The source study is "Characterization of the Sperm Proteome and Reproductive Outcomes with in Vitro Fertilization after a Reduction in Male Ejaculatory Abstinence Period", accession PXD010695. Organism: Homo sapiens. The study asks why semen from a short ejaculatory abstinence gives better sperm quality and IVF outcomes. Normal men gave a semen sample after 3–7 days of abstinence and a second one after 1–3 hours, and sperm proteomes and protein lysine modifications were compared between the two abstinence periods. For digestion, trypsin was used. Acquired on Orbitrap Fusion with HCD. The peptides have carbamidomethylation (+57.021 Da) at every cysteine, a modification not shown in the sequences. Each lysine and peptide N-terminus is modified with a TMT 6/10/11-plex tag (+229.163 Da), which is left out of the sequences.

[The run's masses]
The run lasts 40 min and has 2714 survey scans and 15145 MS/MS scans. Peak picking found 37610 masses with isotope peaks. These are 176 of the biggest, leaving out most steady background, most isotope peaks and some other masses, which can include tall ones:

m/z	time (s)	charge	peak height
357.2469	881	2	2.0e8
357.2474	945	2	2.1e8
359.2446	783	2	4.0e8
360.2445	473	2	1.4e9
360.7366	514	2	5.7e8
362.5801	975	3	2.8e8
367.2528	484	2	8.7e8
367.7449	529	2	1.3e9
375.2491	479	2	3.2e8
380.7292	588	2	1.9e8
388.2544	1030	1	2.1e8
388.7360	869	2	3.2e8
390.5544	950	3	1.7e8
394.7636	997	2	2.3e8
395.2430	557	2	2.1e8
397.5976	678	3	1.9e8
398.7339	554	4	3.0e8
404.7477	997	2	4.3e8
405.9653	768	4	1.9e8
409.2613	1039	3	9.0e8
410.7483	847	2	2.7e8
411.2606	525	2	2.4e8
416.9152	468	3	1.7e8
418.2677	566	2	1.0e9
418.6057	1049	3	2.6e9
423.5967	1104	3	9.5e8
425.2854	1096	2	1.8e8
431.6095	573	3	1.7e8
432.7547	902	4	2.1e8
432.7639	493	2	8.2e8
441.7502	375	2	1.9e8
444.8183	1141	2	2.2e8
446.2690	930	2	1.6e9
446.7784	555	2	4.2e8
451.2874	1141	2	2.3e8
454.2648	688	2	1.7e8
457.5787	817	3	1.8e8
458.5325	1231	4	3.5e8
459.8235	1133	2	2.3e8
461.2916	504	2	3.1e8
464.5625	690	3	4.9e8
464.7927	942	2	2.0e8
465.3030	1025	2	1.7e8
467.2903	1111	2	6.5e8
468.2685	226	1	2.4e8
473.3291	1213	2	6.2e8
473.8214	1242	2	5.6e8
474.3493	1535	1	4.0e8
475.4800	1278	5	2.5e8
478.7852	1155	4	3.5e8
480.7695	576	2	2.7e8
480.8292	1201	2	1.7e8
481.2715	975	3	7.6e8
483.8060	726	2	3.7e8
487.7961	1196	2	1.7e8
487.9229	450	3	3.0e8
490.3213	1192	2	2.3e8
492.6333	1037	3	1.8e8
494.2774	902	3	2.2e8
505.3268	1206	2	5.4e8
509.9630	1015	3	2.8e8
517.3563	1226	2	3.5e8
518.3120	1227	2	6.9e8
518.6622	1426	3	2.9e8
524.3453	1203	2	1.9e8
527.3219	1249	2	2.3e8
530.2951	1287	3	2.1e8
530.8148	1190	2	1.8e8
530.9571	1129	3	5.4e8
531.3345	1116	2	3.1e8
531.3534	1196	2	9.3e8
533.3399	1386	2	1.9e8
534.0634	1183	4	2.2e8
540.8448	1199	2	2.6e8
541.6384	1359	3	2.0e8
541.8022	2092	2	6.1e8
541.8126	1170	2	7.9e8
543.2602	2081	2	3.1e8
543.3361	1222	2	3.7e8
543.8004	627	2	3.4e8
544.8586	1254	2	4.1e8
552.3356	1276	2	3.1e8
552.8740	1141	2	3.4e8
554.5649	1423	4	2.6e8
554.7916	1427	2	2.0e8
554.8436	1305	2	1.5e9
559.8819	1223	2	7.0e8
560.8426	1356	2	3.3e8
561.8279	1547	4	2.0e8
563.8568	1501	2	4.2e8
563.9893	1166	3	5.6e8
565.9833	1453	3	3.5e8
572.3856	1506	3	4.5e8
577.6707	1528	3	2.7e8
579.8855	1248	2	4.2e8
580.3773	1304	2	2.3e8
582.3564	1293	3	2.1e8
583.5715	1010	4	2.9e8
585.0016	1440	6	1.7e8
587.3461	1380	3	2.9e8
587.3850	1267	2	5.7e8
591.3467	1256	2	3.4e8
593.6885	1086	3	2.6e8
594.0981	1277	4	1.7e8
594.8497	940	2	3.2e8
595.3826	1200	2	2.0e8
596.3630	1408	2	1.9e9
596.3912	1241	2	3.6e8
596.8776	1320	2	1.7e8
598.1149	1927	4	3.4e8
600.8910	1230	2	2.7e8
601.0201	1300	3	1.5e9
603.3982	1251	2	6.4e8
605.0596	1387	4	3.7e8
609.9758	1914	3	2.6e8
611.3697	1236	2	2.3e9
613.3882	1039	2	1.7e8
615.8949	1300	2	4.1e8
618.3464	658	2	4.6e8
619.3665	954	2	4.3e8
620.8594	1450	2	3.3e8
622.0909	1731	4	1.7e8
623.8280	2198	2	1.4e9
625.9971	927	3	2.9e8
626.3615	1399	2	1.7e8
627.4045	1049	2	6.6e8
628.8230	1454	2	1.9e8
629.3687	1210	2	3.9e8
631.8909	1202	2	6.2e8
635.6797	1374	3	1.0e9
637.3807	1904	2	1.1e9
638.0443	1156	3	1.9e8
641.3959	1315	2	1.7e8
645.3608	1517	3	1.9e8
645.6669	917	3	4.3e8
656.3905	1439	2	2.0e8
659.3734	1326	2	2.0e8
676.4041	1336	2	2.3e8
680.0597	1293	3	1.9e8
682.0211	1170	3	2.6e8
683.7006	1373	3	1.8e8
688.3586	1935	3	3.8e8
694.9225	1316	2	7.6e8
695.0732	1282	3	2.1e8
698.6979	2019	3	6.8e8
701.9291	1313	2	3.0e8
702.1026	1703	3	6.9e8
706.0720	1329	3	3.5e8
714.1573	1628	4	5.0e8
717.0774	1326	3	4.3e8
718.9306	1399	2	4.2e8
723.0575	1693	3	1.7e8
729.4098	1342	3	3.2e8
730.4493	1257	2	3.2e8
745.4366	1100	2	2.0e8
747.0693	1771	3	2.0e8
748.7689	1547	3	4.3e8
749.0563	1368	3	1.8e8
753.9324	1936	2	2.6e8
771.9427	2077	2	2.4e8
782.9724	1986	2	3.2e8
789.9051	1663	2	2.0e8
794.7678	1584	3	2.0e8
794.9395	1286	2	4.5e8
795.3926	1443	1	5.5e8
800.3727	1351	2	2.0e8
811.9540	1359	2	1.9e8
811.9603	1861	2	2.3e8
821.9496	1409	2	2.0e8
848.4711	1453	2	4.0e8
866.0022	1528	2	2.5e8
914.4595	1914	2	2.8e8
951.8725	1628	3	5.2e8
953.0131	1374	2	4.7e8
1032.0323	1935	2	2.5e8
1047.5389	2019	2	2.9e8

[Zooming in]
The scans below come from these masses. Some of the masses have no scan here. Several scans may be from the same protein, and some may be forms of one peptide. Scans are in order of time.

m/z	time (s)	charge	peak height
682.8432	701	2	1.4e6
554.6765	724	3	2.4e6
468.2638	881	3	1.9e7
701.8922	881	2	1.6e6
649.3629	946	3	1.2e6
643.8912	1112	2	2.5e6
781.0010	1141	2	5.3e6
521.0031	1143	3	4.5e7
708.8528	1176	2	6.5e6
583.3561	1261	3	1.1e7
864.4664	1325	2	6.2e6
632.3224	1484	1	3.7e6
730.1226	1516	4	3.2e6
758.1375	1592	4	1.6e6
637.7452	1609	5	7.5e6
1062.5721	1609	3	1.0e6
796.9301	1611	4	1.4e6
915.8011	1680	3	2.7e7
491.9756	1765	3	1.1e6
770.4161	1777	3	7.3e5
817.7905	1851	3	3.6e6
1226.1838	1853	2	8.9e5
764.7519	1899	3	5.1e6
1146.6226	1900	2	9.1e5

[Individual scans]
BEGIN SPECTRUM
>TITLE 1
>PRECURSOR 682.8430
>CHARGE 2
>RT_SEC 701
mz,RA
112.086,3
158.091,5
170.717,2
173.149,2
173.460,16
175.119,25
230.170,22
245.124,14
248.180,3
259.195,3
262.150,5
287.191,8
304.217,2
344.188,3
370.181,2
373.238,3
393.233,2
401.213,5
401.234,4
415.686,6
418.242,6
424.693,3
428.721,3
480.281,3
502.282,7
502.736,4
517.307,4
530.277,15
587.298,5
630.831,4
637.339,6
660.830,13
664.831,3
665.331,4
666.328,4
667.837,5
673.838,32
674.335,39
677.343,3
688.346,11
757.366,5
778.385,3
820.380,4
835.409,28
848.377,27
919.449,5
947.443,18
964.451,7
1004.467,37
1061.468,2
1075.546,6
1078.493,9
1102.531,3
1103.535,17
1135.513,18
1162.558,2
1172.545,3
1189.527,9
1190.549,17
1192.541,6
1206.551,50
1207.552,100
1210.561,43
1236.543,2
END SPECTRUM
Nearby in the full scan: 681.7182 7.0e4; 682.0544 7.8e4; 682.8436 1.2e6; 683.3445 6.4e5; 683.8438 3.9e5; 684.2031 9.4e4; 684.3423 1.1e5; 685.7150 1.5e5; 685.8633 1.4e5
Peptide matches:
1) GNEGTCVGVSR | firm
Source protein: Probable E3 ubiquitin-protein ligase HERC1 (HERC1, Q15751)
Ion assignments:
112.086 immonium R-NH3
158.091 y(1)-NH3+
175.119 y(1)+
230.170 intact tag
245.124 y(2)-NH3+
259.195 a(1)+
262.150 y(2)+
287.191 b(1)+
373.238 a(2)+
401.213 y(4)-NH3+
401.234 b(2)+
418.242 y(4)+
502.282 a(3)+
517.307 y(5)+
530.277 b(3)+
587.298 b(4)+
673.838 parent-H2O++
674.335 parent-NH3++
677.343 y(6)+
688.346 b(5)+
778.385 y(7)+
820.380 a(6)+
835.409 y(8)+
848.377 b(6)+
919.449 a(7)+
947.443 b(7)+
964.451 y(9)+
1004.467 b(8)+
1061.468 y(10)-NH3+
1075.546 a(9)+
1078.493 y(10)+
1103.535 b(9)+

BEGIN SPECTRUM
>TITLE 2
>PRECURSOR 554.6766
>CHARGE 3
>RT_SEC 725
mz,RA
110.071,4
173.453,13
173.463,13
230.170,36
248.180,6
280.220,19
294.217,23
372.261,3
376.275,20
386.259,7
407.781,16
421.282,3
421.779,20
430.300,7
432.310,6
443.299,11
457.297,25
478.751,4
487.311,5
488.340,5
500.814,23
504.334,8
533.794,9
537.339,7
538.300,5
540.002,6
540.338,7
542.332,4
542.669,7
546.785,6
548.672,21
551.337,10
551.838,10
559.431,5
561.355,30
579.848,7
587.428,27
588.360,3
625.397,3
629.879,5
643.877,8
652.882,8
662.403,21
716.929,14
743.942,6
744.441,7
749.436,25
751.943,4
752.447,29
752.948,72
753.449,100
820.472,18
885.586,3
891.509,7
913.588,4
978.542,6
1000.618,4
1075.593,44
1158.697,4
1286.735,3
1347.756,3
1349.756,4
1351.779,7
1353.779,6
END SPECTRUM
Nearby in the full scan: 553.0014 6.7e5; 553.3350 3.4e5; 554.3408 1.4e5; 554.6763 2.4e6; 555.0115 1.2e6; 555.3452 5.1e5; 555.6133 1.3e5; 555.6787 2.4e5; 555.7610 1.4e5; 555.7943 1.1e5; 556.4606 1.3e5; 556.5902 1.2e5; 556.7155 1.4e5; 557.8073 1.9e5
Peptide matches:
1) KPSAASTGQK | firm
Source protein: Centrin-1 (CETN1, Q12798)
Ion assignments:
230.170 intact tag
294.217 b(1)++
376.275 y(1)+
386.259 b(3)++
421.779 b(4)++
457.297 b(5)++
487.311 y(2)-NH3+
500.814 b(6)++
504.334 y(2)+
538.300 y(9)++
542.332 b(7)-H2O++
548.672 parent-H2O+++
551.337 b(7)++
551.838 b(7)++ M+1
559.431 a(1)+
561.355 y(3)+
579.848 b(8)++
587.428 b(1)+
643.877 b(9)++
662.403 y(4)+
749.436 y(5)+
820.472 y(6)+
885.586 a(5)+
891.509 y(7)+
913.588 b(5)+
978.542 y(8)+
1000.618 b(6)+
1075.593 y(9)+
1158.697 b(8)+
1286.735 b(9)+

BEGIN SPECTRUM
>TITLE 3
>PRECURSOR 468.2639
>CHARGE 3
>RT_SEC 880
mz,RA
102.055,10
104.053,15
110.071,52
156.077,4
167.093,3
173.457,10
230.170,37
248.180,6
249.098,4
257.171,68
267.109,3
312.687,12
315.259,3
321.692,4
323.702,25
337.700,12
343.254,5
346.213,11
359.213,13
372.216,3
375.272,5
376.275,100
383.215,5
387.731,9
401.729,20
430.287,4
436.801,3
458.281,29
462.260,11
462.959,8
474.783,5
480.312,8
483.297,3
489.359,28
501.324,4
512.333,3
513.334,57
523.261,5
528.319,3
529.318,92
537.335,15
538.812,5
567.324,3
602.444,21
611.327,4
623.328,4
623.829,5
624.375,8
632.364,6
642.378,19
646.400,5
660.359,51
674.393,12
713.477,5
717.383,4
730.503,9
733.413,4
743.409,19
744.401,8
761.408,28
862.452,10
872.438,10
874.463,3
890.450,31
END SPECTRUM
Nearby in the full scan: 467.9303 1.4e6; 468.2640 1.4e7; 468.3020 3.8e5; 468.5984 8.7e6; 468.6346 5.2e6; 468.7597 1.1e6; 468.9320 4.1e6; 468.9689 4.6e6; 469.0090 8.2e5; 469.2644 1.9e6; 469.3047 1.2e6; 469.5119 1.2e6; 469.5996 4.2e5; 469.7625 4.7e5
Peptide matches:
1) EVAMTEHK | firm
Source protein: Sodium/potassium-transporting ATPase subunit alpha-3 (ATP1A3, P13637)
Ion assignments:
102.055 immonium E
104.053 immonium M
110.071 immonium H
230.170 intact tag
249.098 int EH-H2O
257.171 y(2)++
267.109 int EH
312.687 y(3)-H2O++
321.692 y(3)++
359.213 b(1)+
372.216 y(4)++
376.275 y(1)+
430.287 a(2)+
458.281 b(2)+
462.260 parent-H2O+++
501.324 a(3)+
513.334 y(2)+
529.318 b(3)+
632.364 a(4)+
642.378 y(3)+
660.359 b(4)+
733.413 a(5)+
761.408 b(5)+
862.452 a(6)+
872.438 b(6)-H2O+
874.463 y(5)+
890.450 b(6)+
Probably mixed in: LHGHQILK (3+), giving b(2)+ 480.312, y(2)+ 489.359, b(3)+ 537.335, y(3)+ 602.444, b(4)+ 674.393, y(4)+ 730.503

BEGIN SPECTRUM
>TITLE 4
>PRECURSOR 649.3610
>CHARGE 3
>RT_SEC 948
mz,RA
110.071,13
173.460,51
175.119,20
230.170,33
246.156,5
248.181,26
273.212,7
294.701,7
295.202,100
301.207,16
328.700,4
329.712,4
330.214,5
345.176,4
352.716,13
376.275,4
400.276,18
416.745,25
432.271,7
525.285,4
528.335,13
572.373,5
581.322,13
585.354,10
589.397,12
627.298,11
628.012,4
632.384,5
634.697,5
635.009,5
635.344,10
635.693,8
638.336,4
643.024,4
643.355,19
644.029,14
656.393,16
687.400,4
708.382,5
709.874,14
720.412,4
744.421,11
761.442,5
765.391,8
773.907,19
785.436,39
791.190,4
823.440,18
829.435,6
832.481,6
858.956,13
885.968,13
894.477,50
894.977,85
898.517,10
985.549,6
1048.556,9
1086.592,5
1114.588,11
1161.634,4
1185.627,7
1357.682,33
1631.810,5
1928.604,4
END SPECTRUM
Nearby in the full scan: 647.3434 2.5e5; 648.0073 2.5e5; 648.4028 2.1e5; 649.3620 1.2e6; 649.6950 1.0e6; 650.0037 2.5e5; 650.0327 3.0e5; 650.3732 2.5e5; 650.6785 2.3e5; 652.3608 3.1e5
Peptide matches:
1) AVQGAELSEAGN[Deamidated]GKR | firm
Source protein: Zinc finger ZZ-type and EF-hand domain-containing protein 1 (ZZEF1, O43149)
Ion assignments:
175.119 y(1)+
230.170 intact tag
273.212 a(1)+
295.202 y(3)++
301.207 b(1)+
352.716 y(4)++
400.276 b(2)+
416.745 y(6)++
528.335 b(3)+
572.373 y(3)-NH3+
581.322 y(9)++
585.354 b(4)+
589.397 y(3)+
643.355 parent-H2O+++
656.393 b(5)+
687.400 y(4)-NH3+
709.874 y(12)++
744.421 y(5)-NH3+
761.442 y(5)+
765.391 y(13)-NH3++
773.907 y(13)++
785.436 b(6)+
823.440 y(14)++
832.481 y(6)+
898.517 b(7)+
985.549 b(8)+
1048.556 y(8)+
1086.592 a(9)+
1114.588 b(9)+
1161.634 y(9)+
1185.627 b(10)+
1357.682 b(12)+

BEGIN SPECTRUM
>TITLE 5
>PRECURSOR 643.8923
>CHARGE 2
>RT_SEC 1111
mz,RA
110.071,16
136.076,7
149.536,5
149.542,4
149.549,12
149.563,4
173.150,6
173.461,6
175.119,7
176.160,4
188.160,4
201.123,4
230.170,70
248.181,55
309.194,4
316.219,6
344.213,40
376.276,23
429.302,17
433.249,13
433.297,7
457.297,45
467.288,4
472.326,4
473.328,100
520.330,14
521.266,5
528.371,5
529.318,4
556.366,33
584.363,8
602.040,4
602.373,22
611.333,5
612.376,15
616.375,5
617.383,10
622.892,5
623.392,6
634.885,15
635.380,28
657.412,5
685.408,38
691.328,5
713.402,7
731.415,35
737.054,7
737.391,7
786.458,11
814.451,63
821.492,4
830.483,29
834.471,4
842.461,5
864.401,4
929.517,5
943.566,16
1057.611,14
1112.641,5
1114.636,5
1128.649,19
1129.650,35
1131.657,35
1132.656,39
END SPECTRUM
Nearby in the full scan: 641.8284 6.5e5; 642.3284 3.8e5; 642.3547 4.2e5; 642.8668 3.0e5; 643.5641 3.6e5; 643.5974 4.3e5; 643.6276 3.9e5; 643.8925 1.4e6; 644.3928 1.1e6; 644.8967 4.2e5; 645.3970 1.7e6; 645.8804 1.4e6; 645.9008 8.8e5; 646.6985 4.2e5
Peptide matches:
1) NLVEEPK | firm
Source protein: Cilia- and flagella-associated protein 221 (CFAP221, Q4G0U5)
Ion assignments:
230.170 intact tag
316.219 a(1)+
344.213 b(1)+
376.276 y(1)+
429.302 a(2)+
457.297 b(2)+
473.328 y(2)+
528.371 a(3)+
556.366 b(3)+
584.363 y(3)-H2O+
602.373 y(3)+
634.885 parent-H2O++
635.380 parent-NH3++
657.412 a(4)+
685.408 b(4)+
713.402 y(4)-H2O+
731.415 y(4)+
786.458 a(5)+
814.451 b(5)+
830.483 y(5)+
943.566 y(6)+

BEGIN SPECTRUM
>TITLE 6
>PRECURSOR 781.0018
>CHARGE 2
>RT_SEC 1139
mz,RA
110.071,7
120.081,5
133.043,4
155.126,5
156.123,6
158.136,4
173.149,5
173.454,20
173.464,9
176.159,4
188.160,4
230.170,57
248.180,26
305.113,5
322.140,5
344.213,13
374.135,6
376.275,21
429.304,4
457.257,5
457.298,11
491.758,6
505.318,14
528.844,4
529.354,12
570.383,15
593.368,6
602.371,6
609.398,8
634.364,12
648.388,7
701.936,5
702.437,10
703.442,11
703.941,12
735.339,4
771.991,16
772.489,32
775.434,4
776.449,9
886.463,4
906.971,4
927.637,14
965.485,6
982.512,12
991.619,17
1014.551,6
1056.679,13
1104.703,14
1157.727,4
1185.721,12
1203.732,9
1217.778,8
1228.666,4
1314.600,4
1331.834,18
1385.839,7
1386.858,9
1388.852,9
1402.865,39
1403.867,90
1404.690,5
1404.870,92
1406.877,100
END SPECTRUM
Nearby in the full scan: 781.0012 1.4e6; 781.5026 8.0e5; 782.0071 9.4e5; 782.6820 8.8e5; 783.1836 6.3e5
Peptide matches:
1) NLLKEEK | firm
Source protein: Isoleucine--tRNA ligase, mitochondrial (IARS2, Q9NSE4) (or a close relative)
Ion assignments:
230.170 intact tag
344.213 b(1)+
376.275 y(1)+
429.304 a(2)+
457.298 b(2)+
505.318 y(2)+
528.844 b(5)++
570.383 b(3)+
593.368 b(6)++
609.398 y(6)++
634.364 y(3)+
771.991 parent-H2O++
772.489 parent-NH3++
927.637 b(4)+
991.619 y(4)+
1056.679 b(5)+
1104.703 y(5)+
1157.727 a(6)+
1185.721 b(6)+
1217.778 y(6)+

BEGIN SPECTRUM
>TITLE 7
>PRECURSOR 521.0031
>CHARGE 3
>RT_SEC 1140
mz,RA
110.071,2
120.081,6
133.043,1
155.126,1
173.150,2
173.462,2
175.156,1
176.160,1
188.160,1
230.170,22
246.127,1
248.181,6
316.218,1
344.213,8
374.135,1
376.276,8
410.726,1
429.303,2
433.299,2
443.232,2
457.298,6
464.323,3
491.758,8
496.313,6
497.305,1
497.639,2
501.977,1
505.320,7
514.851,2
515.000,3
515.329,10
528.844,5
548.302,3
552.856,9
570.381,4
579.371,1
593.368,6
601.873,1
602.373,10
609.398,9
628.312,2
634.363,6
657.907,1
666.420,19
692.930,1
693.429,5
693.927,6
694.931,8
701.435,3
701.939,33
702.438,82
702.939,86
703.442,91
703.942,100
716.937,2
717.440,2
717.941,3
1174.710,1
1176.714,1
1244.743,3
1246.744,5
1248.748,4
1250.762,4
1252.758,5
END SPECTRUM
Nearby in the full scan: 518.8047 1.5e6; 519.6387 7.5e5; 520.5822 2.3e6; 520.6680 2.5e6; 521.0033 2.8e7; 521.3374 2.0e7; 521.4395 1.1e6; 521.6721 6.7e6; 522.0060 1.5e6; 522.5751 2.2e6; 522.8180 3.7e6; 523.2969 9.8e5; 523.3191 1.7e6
Same neutral mass as scan 6, in a different charge state and at about the same time. Shared peaks include that scan's b(2)+, b(3)+, b(5)++, b(6)++, y(1)+, y(2)+, y(3)+ and y(6)++.
Peptide matches:
1) NLLKEEK | good
Source protein: Isoleucine--tRNA ligase, mitochondrial (IARS2, Q9NSE4) (or a close relative)
Ion assignments:
230.170 intact tag
316.218 a(1)+
344.213 b(1)+
376.276 y(1)+
429.303 a(2)+
457.298 b(2)+
464.323 b(4)++
496.313 y(4)++
505.320 y(2)+
515.000 parent-H2O+++
515.329 parent-NH3+++
528.844 b(5)++
552.856 y(5)++
570.381 b(3)+
593.368 b(6)++
609.398 y(6)++
634.363 y(3)+

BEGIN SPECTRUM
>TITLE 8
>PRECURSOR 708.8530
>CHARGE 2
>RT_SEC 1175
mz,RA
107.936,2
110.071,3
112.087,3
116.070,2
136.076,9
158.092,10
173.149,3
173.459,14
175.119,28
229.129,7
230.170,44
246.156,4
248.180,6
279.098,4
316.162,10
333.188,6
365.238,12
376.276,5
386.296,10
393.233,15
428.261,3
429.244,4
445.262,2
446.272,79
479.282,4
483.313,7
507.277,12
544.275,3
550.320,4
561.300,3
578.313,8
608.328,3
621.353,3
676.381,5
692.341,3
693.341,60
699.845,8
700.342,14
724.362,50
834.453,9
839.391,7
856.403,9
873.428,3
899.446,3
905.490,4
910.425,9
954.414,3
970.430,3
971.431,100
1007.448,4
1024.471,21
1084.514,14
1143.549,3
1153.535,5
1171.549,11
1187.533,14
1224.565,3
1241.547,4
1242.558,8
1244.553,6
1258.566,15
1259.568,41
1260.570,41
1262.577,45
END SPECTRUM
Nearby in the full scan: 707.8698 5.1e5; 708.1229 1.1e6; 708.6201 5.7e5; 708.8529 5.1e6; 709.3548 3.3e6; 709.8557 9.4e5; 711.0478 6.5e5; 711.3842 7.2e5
Peptide matches:
1) YNADYDLSAR | firm
Source protein: Metaxin-1 (MTX1, Q13505)
Ion assignments:
112.087 immonium R-NH3
136.076 immonium Y
158.092 y(1)-NH3+
175.119 y(1)+
229.129 y(2)-NH3+
230.170 intact tag
246.156 y(2)+
279.098 int DY
316.162 y(3)-NH3+
333.188 y(3)+
365.238 a(1)+
393.233 b(1)+
428.261 y(4)-H2O+
429.244 y(4)-NH3+
446.272 y(4)+
479.282 a(2)+
507.277 b(2)+
544.275 y(5)-NH3+
550.320 a(3)+
561.300 y(5)+
578.313 b(3)+
693.341 b(4)+
699.845 parent-H2O++
700.342 parent-NH3++
724.362 y(6)+
839.391 y(7)+
856.403 b(5)+
910.425 y(8)+
971.431 b(6)+
1007.448 y(9)-NH3+
1024.471 y(9)+
1084.514 b(7)+
1143.549 a(8)+
1153.535 b(8)-H2O+
1171.549 b(8)+
1224.565 b(9)-H2O+

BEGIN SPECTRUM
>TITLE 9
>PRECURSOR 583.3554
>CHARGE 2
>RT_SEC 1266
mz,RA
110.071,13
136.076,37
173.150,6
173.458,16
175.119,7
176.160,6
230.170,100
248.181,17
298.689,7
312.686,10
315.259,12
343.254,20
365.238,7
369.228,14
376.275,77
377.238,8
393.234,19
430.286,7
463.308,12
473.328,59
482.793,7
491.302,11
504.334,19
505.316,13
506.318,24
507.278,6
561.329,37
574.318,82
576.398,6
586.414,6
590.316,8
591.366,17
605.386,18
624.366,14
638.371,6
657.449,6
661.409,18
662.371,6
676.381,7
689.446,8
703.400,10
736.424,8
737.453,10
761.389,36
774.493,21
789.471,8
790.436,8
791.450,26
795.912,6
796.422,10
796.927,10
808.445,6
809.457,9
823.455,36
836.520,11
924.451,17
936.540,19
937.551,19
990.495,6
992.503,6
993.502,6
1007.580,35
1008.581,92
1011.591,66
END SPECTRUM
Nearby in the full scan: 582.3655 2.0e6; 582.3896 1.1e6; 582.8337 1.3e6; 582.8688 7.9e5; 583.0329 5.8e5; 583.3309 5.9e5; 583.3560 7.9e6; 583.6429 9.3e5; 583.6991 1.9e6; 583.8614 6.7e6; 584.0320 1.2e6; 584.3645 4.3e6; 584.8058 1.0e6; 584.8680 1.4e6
Peptide matches: not identified

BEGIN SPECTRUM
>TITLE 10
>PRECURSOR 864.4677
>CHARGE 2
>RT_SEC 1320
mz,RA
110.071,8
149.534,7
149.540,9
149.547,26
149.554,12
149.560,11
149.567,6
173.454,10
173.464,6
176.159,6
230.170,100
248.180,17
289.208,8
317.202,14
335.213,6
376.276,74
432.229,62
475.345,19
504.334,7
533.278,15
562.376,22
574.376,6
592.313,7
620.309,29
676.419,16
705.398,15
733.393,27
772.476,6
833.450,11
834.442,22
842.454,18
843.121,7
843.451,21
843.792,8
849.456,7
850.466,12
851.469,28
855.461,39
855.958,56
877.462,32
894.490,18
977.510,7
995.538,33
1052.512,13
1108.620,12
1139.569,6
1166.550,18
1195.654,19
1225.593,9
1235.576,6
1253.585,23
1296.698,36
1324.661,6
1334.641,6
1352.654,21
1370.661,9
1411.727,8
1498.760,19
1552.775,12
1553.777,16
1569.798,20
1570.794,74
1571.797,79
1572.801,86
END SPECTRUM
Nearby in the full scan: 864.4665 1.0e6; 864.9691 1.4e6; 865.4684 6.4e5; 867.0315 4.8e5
Peptide matches: unassigned

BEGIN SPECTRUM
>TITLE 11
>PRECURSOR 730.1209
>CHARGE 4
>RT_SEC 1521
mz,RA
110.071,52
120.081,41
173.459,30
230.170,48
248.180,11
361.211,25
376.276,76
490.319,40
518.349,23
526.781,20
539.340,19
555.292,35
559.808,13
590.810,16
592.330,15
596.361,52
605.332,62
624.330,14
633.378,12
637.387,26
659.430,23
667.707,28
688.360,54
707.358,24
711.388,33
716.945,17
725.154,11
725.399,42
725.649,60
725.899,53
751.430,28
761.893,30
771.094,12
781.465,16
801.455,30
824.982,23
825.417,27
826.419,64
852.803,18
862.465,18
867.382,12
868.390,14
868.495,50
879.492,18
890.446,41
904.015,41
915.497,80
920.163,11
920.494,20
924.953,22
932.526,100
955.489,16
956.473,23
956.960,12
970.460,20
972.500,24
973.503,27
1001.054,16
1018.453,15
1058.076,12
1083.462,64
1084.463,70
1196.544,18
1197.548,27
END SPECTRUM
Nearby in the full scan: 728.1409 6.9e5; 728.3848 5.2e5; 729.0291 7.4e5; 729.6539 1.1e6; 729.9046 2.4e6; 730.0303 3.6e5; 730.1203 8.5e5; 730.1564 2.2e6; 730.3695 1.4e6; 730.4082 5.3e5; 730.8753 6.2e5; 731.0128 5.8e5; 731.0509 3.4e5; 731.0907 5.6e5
Peptide matches:
1) ADETKDEQFEQCVQNFNK | firm
Source protein: Myc box-dependent-interacting protein 1 (BIN1, O00499)
Ion assignments:
120.081 immonium F
230.170 intact tag
376.276 y(1)+
490.319 y(2)+
559.808 b(6)++
624.330 b(7)++
637.387 y(3)+
688.360 b(8)++
751.430 y(4)+
761.893 b(9)++
826.419 b(10)++
862.465 y(5)-NH3+
879.492 y(5)+
890.446 b(11)++
970.460 b(12)++
Probably mixed in: MPFPVNHGASSEDTLLKDAAK (4+), giving y(3)+ 518.349, b(3)+ 605.332, y(4)+ 633.378, b(5)+ 801.455, b(6)+ 915.497

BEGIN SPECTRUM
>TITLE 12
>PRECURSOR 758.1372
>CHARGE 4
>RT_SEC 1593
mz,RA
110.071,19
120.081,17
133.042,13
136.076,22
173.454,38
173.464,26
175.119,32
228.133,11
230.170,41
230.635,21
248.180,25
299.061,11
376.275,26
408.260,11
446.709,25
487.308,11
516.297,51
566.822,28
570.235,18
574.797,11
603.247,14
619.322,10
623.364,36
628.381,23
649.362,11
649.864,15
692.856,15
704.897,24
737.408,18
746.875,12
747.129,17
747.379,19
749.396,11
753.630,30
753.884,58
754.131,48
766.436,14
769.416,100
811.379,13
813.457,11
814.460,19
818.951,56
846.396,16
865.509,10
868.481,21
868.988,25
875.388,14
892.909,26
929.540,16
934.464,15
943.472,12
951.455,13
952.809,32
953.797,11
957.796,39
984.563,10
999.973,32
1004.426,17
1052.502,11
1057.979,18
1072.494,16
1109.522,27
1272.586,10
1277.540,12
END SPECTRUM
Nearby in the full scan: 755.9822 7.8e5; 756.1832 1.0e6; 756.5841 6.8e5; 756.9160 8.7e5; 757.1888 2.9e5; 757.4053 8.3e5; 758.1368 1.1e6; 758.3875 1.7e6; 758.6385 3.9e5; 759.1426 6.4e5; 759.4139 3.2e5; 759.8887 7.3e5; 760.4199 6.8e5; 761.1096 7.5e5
Peptide matches:
1) KNNTDTLYEVVCLESESERER | firm
Source protein: Rab GTPase-activating protein 1 (RABGAP1, Q9Y3P9)
Ion assignments:
133.042 immonium C(cam)
136.076 immonium Y
175.119 y(1)+
230.170 intact tag
230.635 y(3)++
408.260 b(3)++
446.709 y(7)++
516.297 b(5)++
566.822 b(6)++
623.364 b(7)++
704.897 b(8)++
753.630 parent-H2O++++
753.884 parent-NH3++++
754.131 parent-NH3++++ M+1
769.416 b(9)++
811.379 y(13)++
818.951 b(10)++
868.481 b(11)++
868.988 b(11)++ M+1
875.388 y(7)-NH3+
892.909 y(14)++
999.973 y(16)++
1004.426 y(8)-NH3+
1277.540 y(10)-NH3+

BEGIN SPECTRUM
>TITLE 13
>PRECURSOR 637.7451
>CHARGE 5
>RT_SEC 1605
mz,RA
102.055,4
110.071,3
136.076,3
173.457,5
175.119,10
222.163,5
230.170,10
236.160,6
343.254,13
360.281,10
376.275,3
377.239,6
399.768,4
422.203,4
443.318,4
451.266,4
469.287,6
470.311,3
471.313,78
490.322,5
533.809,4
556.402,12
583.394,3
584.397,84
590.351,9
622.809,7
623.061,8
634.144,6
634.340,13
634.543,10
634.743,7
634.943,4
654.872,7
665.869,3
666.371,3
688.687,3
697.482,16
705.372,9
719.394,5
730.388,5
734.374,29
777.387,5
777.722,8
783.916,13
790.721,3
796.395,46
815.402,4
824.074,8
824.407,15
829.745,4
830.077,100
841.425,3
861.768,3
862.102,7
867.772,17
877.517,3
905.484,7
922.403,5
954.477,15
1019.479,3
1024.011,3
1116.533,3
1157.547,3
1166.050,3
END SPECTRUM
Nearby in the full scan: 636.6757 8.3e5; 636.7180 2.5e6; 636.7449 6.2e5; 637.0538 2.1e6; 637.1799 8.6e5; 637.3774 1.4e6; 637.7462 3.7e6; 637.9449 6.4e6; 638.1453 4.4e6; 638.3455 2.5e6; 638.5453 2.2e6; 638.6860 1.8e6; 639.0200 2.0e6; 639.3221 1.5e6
Peptide matches:
1) LQLLTGEHRPEDEEELEKELYR | firm
Source protein: Metaxin-1 (MTX1, Q13505)
Ion assignments:
102.055 immonium E
110.071 immonium H
136.076 immonium Y
175.119 y(1)+
230.170 intact tag
343.254 b(1)+
443.318 a(2)+
451.266 y(3)+
469.287 y(5)++
471.313 b(2)+
533.809 y(6)++
556.402 a(3)+
584.397 b(3)+
590.351 y(7)++
634.144 parent-H2O^5
634.340 parent-NH3^5
634.543 parent-NH3^5 M+1
634.743 parent-NH3^5 M+2
634.943 parent-NH3^5 M+3
654.872 y(8)++
688.687 y(14)+++
697.482 b(4)+
719.394 y(9)++
734.374 y(15)+++
777.387 y(16)+++
777.722 y(16)+++ M+1
783.916 y(10)++
796.395 y(17)+++
830.077 y(18)+++
841.425 y(11)++
867.772 y(19)+++
954.477 y(13)++
1024.011 y(14)-NH3++

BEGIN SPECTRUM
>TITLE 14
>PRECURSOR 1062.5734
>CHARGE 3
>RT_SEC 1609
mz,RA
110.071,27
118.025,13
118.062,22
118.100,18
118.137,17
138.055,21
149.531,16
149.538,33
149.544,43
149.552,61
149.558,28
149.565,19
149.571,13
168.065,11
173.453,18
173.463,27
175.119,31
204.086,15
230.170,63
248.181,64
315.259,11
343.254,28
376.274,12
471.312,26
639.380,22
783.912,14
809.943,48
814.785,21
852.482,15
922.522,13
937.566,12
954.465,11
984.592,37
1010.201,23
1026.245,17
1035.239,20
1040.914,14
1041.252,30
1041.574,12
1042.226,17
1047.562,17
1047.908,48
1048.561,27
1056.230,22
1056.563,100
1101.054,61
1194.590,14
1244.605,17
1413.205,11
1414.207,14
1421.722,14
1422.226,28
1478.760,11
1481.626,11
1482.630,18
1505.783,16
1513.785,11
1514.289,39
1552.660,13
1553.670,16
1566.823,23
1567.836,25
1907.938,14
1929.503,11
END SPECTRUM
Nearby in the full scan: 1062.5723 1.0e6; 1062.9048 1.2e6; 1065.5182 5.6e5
Peptide matches:
1) LQLLTGEHRPEDEEELEKELYR as its M+1 isotope | fair
Source protein: Metaxin-1 (MTX1, Q13505), if the peptide is right
Ion assignments:
110.071 immonium H
175.119 y(1)+
230.170 intact tag
315.259 a(1)+
343.254 b(1)+
471.312 b(2)+
639.380 b(9)++
783.912 y(10)++
809.943 b(12)++
937.566 y(5)+
954.465 y(13)++
984.592 b(7)+
1056.230 parent-H2O+++
1056.563 parent-NH3+++
1101.054 y(15)++
1244.605 y(18)++
1413.205 y(21)-NH3++
1421.722 y(21)++
1422.226 y(21)++ M+1
1505.783 b(21)++
1566.823 y(10)+
1567.836 y(10)+ M+1
1907.938 y(13)+

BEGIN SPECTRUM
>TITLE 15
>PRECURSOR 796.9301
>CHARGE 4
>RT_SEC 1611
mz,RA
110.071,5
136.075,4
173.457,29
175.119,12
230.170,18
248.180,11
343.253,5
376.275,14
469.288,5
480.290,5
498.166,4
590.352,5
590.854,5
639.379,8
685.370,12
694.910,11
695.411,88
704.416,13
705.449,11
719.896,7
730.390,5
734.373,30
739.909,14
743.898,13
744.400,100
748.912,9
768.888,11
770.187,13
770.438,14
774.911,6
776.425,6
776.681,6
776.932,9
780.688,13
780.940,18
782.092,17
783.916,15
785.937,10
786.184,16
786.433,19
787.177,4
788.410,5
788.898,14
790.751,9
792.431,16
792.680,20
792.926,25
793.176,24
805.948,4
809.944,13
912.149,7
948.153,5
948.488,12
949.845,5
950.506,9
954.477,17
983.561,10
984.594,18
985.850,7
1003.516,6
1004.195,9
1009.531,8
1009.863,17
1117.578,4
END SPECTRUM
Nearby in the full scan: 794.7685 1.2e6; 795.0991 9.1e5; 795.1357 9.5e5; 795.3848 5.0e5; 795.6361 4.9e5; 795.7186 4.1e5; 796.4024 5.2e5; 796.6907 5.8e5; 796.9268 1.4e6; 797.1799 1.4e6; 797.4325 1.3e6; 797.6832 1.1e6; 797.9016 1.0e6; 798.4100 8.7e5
Same neutral mass as scan 13, in a different charge state and at about the same time. Shared peaks include that scan's b(1)+, y(1)+, y(5)++, y(7)++, y(10)++, y(13)++ and y(15)+++.
Peptide matches:
1) LQLLTGEHRPEDEEELEKELYR | good
Source protein: Metaxin-1 (MTX1, Q13505)
Ion assignments:
110.071 immonium H
136.075 immonium Y
175.119 y(1)+
230.170 intact tag
343.253 b(1)+
469.288 y(5)++
590.352 y(7)++
590.854 y(7)++ M+1
639.379 b(9)++
734.373 y(15)+++
774.911 y(10)-H2O++
783.916 y(10)++
792.431 parent-H2O++++
792.680 parent-NH3++++
792.926 parent-NH3++++ M+1
793.176 parent-NH3++++ M+2
809.944 b(12)++
912.149 b(19)+++
948.153 y(21)+++
948.488 y(21)+++ M+1
949.845 b(20)+++
954.477 y(13)++
984.594 b(7)+
1003.516 b(15)++
1004.195 b(21)+++

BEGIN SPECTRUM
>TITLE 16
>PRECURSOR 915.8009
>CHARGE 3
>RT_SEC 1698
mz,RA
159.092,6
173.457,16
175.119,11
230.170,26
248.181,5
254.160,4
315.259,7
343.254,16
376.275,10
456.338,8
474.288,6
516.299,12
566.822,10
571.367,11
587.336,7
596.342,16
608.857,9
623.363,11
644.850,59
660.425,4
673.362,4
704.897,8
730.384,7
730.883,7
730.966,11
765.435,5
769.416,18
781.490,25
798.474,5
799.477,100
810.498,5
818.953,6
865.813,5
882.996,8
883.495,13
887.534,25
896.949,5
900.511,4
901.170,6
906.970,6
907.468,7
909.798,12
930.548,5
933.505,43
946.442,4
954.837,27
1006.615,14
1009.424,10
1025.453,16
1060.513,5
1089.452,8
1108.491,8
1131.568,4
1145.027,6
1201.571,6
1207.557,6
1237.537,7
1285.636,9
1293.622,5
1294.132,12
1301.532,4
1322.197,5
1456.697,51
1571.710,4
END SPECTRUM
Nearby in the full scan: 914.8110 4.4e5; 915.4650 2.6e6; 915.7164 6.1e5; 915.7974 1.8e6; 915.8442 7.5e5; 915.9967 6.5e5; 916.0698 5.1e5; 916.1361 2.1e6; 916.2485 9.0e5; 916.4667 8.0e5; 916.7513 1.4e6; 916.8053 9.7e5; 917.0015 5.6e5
Peptide matches:
1) KNNTDTLYEVVCLESESER as its M+1 isotope | good
Source protein: Rab GTPase-activating protein 1 (RABGAP1, Q9Y3P9)
Ion assignments:
175.119 y(1)+
230.170 intact tag
516.299 b(5)++
566.822 b(6)++
623.363 b(7)++
704.897 b(8)++
769.416 b(9)++
818.953 b(10)++
909.798 parent-NH3+++
1009.424 y(8)+
1108.491 y(9)+
1207.557 y(10)+
1285.636 b(18)++

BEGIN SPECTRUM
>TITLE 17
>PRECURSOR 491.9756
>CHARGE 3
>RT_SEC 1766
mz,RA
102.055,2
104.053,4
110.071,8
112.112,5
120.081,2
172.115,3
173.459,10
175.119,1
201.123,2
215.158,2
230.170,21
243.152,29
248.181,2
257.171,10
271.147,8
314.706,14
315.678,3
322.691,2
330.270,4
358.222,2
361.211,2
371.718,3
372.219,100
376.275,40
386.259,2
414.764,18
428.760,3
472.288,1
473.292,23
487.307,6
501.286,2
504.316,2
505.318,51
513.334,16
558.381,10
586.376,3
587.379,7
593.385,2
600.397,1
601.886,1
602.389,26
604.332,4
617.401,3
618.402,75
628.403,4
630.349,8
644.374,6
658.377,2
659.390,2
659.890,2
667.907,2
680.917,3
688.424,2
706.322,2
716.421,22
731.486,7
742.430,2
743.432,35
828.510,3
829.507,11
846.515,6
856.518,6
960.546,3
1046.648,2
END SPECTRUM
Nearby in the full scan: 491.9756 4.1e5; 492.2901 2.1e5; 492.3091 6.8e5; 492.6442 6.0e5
Peptide matches:
1) ERVELLEK | fair
Source protein: Centrosomal protein of 135 kDa (CEP135, Q66GS9) (or a close relative), if the peptide is right
Ion assignments:
102.055 immonium E
230.170 intact tag
372.219 b(4)++
376.275 y(1)+
428.760 b(5)++
487.307 y(2)-H2O+
505.318 y(2)+
586.376 a(3)+
600.397 y(3)-H2O+
618.402 y(3)+
731.486 y(4)+
743.432 b(4)+
828.510 a(5)+
856.518 b(5)+

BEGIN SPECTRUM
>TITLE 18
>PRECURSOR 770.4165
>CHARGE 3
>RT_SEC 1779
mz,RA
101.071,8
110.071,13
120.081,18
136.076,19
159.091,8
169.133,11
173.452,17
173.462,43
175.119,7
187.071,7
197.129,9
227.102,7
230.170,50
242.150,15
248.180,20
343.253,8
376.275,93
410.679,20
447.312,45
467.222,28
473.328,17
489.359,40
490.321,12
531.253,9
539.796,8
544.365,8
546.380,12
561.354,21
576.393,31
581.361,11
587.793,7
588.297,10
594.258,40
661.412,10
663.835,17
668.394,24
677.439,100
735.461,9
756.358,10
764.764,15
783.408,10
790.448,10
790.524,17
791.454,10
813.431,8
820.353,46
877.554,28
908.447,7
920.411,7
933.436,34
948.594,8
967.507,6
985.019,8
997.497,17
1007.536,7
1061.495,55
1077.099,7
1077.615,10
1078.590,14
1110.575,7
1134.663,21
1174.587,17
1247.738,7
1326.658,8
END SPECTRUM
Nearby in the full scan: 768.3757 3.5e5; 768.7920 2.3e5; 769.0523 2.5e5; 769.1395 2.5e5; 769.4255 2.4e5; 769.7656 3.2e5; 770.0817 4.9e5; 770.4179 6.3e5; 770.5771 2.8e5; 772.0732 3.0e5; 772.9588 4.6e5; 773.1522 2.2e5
Peptide matches:
1) M[Oxidation]GCPELQIGEASITSLK as its M+1 isotope | firm
Source protein: Transmembrane protein 209 (TMEM209, Q96SK2)
Ion assignments:
101.071 immonium Q
187.071 int GE
227.102 int PE
230.170 intact tag
242.150 int LQ
376.275 y(1)+
489.359 y(2)+
576.393 y(3)+
594.258 b(3)+
677.439 y(4)+
756.358 b(5)-CH4SO+
790.524 y(5)+
820.353 b(5)+
877.554 y(6)+
933.436 b(6)+
948.594 y(7)+
997.497 b(7)-CH4SO+
1061.495 b(7)+
1110.575 b(8)-CH4SO+
1134.663 y(9)+
1174.587 b(8)+
1247.738 y(10)+

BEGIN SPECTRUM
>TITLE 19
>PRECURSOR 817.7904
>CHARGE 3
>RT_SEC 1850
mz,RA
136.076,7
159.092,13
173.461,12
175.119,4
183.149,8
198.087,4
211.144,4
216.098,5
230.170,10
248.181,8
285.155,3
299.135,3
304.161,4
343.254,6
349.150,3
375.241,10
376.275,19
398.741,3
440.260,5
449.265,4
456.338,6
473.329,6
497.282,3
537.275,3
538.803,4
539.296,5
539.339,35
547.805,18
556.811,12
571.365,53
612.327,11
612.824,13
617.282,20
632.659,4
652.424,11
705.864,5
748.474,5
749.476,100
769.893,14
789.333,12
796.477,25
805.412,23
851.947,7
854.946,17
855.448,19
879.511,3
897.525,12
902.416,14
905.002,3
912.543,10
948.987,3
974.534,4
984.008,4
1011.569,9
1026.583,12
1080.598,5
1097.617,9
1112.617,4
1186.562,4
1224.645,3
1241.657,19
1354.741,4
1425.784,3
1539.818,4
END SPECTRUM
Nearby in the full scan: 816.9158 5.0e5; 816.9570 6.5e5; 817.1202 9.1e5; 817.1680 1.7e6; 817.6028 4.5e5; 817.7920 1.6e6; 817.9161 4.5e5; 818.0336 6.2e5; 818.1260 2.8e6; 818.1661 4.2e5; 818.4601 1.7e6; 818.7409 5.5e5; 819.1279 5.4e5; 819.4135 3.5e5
Peptide matches:
1) LLDPQTNTEIANYPIYK | firm
Source protein: Rab GTPase-activating protein 1 (RABGAP1, Q9Y3P9)
Ion assignments:
136.076 immonium Y
183.149 int PI-CO
198.087 int TN-H2O
211.144 int PI
216.098 int TN
230.170 intact tag
343.254 b(1)+
349.150 int ANY
375.241 y(4)++
376.275 y(1)+
456.338 b(2)+
537.275 int YPIY
539.339 y(2)+
571.365 b(3)+
652.424 y(3)+
749.476 y(4)+
796.477 b(5)+
879.511 b(6)-H2O+
897.525 b(6)+
912.543 y(5)+
1011.569 b(7)+
1026.583 y(6)+
1080.598 y(7)-NH3+
1097.617 y(7)+
1112.617 b(8)+
1241.657 b(9)+
1354.741 b(10)+
1425.784 b(11)+
1539.818 b(12)+

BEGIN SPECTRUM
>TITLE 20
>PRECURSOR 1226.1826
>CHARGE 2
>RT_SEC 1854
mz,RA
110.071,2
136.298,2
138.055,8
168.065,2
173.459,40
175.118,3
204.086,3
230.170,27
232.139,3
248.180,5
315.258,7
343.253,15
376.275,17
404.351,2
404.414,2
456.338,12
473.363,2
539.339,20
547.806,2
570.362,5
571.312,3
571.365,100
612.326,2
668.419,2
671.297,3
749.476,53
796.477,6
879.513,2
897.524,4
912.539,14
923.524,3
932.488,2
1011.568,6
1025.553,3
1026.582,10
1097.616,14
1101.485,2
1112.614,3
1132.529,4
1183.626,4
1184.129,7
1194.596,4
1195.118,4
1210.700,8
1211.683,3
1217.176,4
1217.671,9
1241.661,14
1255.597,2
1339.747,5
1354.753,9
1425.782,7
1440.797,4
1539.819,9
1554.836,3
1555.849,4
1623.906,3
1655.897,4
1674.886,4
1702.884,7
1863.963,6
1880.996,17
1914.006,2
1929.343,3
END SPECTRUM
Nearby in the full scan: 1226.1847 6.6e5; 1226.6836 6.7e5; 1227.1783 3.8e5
The same neutral mass as scan 19, at another charge and at about the same time. Recurring here: that scan's b(11)+, b(12)+, y(1)+, y(2)+, y(4)+, y(5)+, y(6)+ and y(7)+.
Peptide matches:
1) LLDPQTNTEIANYPIYK | firm
Source protein: Rab GTPase-activating protein 1 (RABGAP1, Q9Y3P9)
Ion assignments:
230.170 intact tag
315.258 a(1)+
343.253 b(1)+
376.275 y(1)+
456.338 b(2)+
539.339 y(2)+
571.365 b(3)+
668.419 b(4)+
671.297 int PQTNTE
749.476 y(4)+
796.477 b(5)+
879.513 b(6)-H2O+
897.524 b(6)+
912.539 y(5)+
932.488 y(14)-NH3++
1011.568 b(7)+
1026.582 y(6)+
1097.616 y(7)+
1112.614 b(8)+
1210.700 y(8)+
1217.176 parent-H2O++
1217.671 parent-NH3++
1241.661 b(9)+
1339.747 y(9)+
1354.753 b(10)+
1425.782 b(11)+
1440.797 y(10)+
1539.819 b(12)+
1554.836 y(11)+
1555.849 y(11)+ M+1
1655.897 y(12)+
1674.886 a(13)+
1702.884 b(13)+
1863.963 y(14)-NH3+
1880.996 y(14)+

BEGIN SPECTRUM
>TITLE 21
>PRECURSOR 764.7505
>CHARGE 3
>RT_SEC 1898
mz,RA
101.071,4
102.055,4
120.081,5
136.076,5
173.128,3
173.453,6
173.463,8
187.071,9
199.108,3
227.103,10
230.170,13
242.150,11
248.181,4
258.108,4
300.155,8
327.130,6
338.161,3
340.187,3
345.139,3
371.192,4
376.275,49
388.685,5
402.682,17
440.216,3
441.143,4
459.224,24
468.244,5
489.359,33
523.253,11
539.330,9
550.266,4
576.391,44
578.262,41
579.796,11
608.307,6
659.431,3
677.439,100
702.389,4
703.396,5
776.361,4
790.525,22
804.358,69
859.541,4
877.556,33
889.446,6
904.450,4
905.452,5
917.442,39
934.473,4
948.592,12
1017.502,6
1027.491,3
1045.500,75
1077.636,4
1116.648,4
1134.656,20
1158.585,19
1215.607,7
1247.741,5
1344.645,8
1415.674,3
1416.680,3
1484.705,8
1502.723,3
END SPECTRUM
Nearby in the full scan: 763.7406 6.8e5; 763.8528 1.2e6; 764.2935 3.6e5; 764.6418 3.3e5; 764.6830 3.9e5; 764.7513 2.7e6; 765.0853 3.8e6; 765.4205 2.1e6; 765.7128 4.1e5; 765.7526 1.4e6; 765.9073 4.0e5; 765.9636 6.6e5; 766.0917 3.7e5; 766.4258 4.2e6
Peptide matches:
1) MGCPELQIGEASITSLK | firm
Source protein: Transmembrane protein 209 (TMEM209, Q96SK2)
Ion assignments:
101.071 immonium Q
102.055 immonium E
187.071 int GE
199.108 int PE-CO
227.103 int PE
230.170 intact tag
242.150 int LQ
258.108 int GEA
300.155 int IGE
340.187 int PEL
345.139 int GEAS
371.192 int ELQ
376.275 y(1)+
468.244 int PELQ
489.359 y(2)+
550.266 a(3)+
576.391 y(3)+
578.262 b(3)+
659.431 y(4)-H2O+
677.439 y(4)+
776.361 a(5)+
790.525 y(5)+
804.358 b(5)+
859.541 y(6)-H2O+
877.556 y(6)+
889.446 a(6)+
917.442 b(6)+
948.592 y(7)+
1017.502 a(7)+
1027.491 b(7)-H2O+
1045.500 b(7)+
1077.636 y(8)+
1116.648 y(9)-H2O+
1134.656 y(9)+
1158.585 b(8)+
1215.607 b(9)+
1247.741 y(10)+
1344.645 b(10)+
1415.674 b(11)+
1416.680 b(11)+ M+1
1484.705 b(12)-H2O+
1502.723 b(12)+

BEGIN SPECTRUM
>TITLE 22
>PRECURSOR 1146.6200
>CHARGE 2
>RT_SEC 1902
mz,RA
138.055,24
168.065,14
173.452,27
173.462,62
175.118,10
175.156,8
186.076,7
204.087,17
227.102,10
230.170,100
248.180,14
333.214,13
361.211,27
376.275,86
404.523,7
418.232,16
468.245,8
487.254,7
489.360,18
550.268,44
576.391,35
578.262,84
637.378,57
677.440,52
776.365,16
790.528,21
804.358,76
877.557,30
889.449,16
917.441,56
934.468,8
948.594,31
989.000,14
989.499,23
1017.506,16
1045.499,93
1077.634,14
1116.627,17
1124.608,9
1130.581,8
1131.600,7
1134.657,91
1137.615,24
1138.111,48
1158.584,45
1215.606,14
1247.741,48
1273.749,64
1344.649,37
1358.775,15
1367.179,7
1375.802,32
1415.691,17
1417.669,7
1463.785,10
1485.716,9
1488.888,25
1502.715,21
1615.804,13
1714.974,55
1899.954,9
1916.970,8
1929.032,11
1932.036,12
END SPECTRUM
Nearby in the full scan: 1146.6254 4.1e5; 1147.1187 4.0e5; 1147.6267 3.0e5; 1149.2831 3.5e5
The same neutral mass as scan 21, in a different charge state and at about the same time. The peaks in common include that scan's y(3)+, y(4)+, y(5)+, y(6)+, y(7)+, y(8)+, y(9)+ and y(10)+.
Peptide matches:
1) MGCPELQIGEASITSLK | firm
Source protein: Transmembrane protein 209 (TMEM209, Q96SK2)
Ion assignments:
227.102 int PE
230.170 intact tag
333.214 a(1)+
361.211 b(1)+
376.275 y(1)+
418.232 b(2)+
468.245 int PELQ
489.360 y(2)+
550.268 a(3)+
576.391 y(3)+
578.262 b(3)+
677.440 y(4)+
776.365 a(5)+
790.528 y(5)+
804.358 b(5)+
877.557 y(6)+
889.449 a(6)+
917.441 b(6)+
948.594 y(7)+
1017.506 a(7)+
1045.499 b(7)+
1077.634 y(8)+
1134.657 y(9)+
1137.615 parent-H2O++
1138.111 parent-NH3++
1158.584 b(8)+
1215.606 b(9)+
1247.741 y(10)+
1344.649 b(10)+
1358.775 y(11)-NH3+
1375.802 y(11)+
1415.691 b(11)+
1488.888 y(12)+
1502.715 b(12)+
1615.804 b(13)+
1714.974 y(14)+
1899.954 b(16)-NH3+
1916.970 b(16)+
1932.036 y(16)+

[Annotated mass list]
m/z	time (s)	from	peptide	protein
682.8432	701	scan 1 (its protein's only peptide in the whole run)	GNEGTCVGVSR	HERC1 (rests on one peptide)
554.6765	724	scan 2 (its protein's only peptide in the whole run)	KPSAASTGQK	CETN1 (rests on one peptide)
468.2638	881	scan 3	EVAMTEHK	ATP1A3
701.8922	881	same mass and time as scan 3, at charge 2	EVAMTEHK	ATP1A3
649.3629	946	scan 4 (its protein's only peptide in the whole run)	AVQGAELSEAGN[Deamidated]GKR	ZZEF1 (rests on one peptide)
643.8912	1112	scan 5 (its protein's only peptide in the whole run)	NLVEEPK	CFAP221 (rests on one peptide)
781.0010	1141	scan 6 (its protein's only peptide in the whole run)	NLLKEEK	IARS2 (or a close relative) (rests on one peptide)
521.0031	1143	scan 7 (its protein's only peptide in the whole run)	NLLKEEK	IARS2 (or a close relative) (rests on one peptide)
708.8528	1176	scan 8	YNADYDLSAR	MTX1
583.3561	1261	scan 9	unassigned	-
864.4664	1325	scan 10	unassigned	-
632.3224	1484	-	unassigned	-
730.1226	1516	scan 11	ADETKDEQFEQCVQNFNK	BIN1
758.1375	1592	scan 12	KNNTDTLYEVVCLESESERER	RABGAP1
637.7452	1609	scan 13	LQLLTGEHRPEDEEELEKELYR	MTX1
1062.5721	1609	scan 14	LQLLTGEHRPEDEEELEKELYR as its M+1 isotope (uncertain)	MTX1, if the peptide is right
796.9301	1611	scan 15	LQLLTGEHRPEDEEELEKELYR	MTX1
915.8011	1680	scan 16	KNNTDTLYEVVCLESESER as its M+1 isotope	RABGAP1
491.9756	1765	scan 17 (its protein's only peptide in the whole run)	ERVELLEK (uncertain)	CEP135 (or a close relative), if the peptide is right (rests on one peptide)
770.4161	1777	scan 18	M[Oxidation]GCPELQIGEASITSLK as its M+1 isotope	TMEM209
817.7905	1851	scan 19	LLDPQTNTEIANYPIYK	RABGAP1
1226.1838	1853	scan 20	LLDPQTNTEIANYPIYK	RABGAP1
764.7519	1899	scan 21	MGCPELQIGEASITSLK	TMEM209
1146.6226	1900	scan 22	MGCPELQIGEASITSLK	TMEM209

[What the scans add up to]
- Scans 8, 13 and 15: 2 peptides of Metaxin-1 (MTX1, Q13505). These scans cover residues 228-237 and 300-321 of its 466 residues. Scan 14 may belong here too.
- Scans 12, 16, 19 and 20: 3 peptides of Rab GTPase-activating protein 1 (RABGAP1, Q9Y3P9). These scans cover residues 198-214 and 465-485 of its 1069 residues.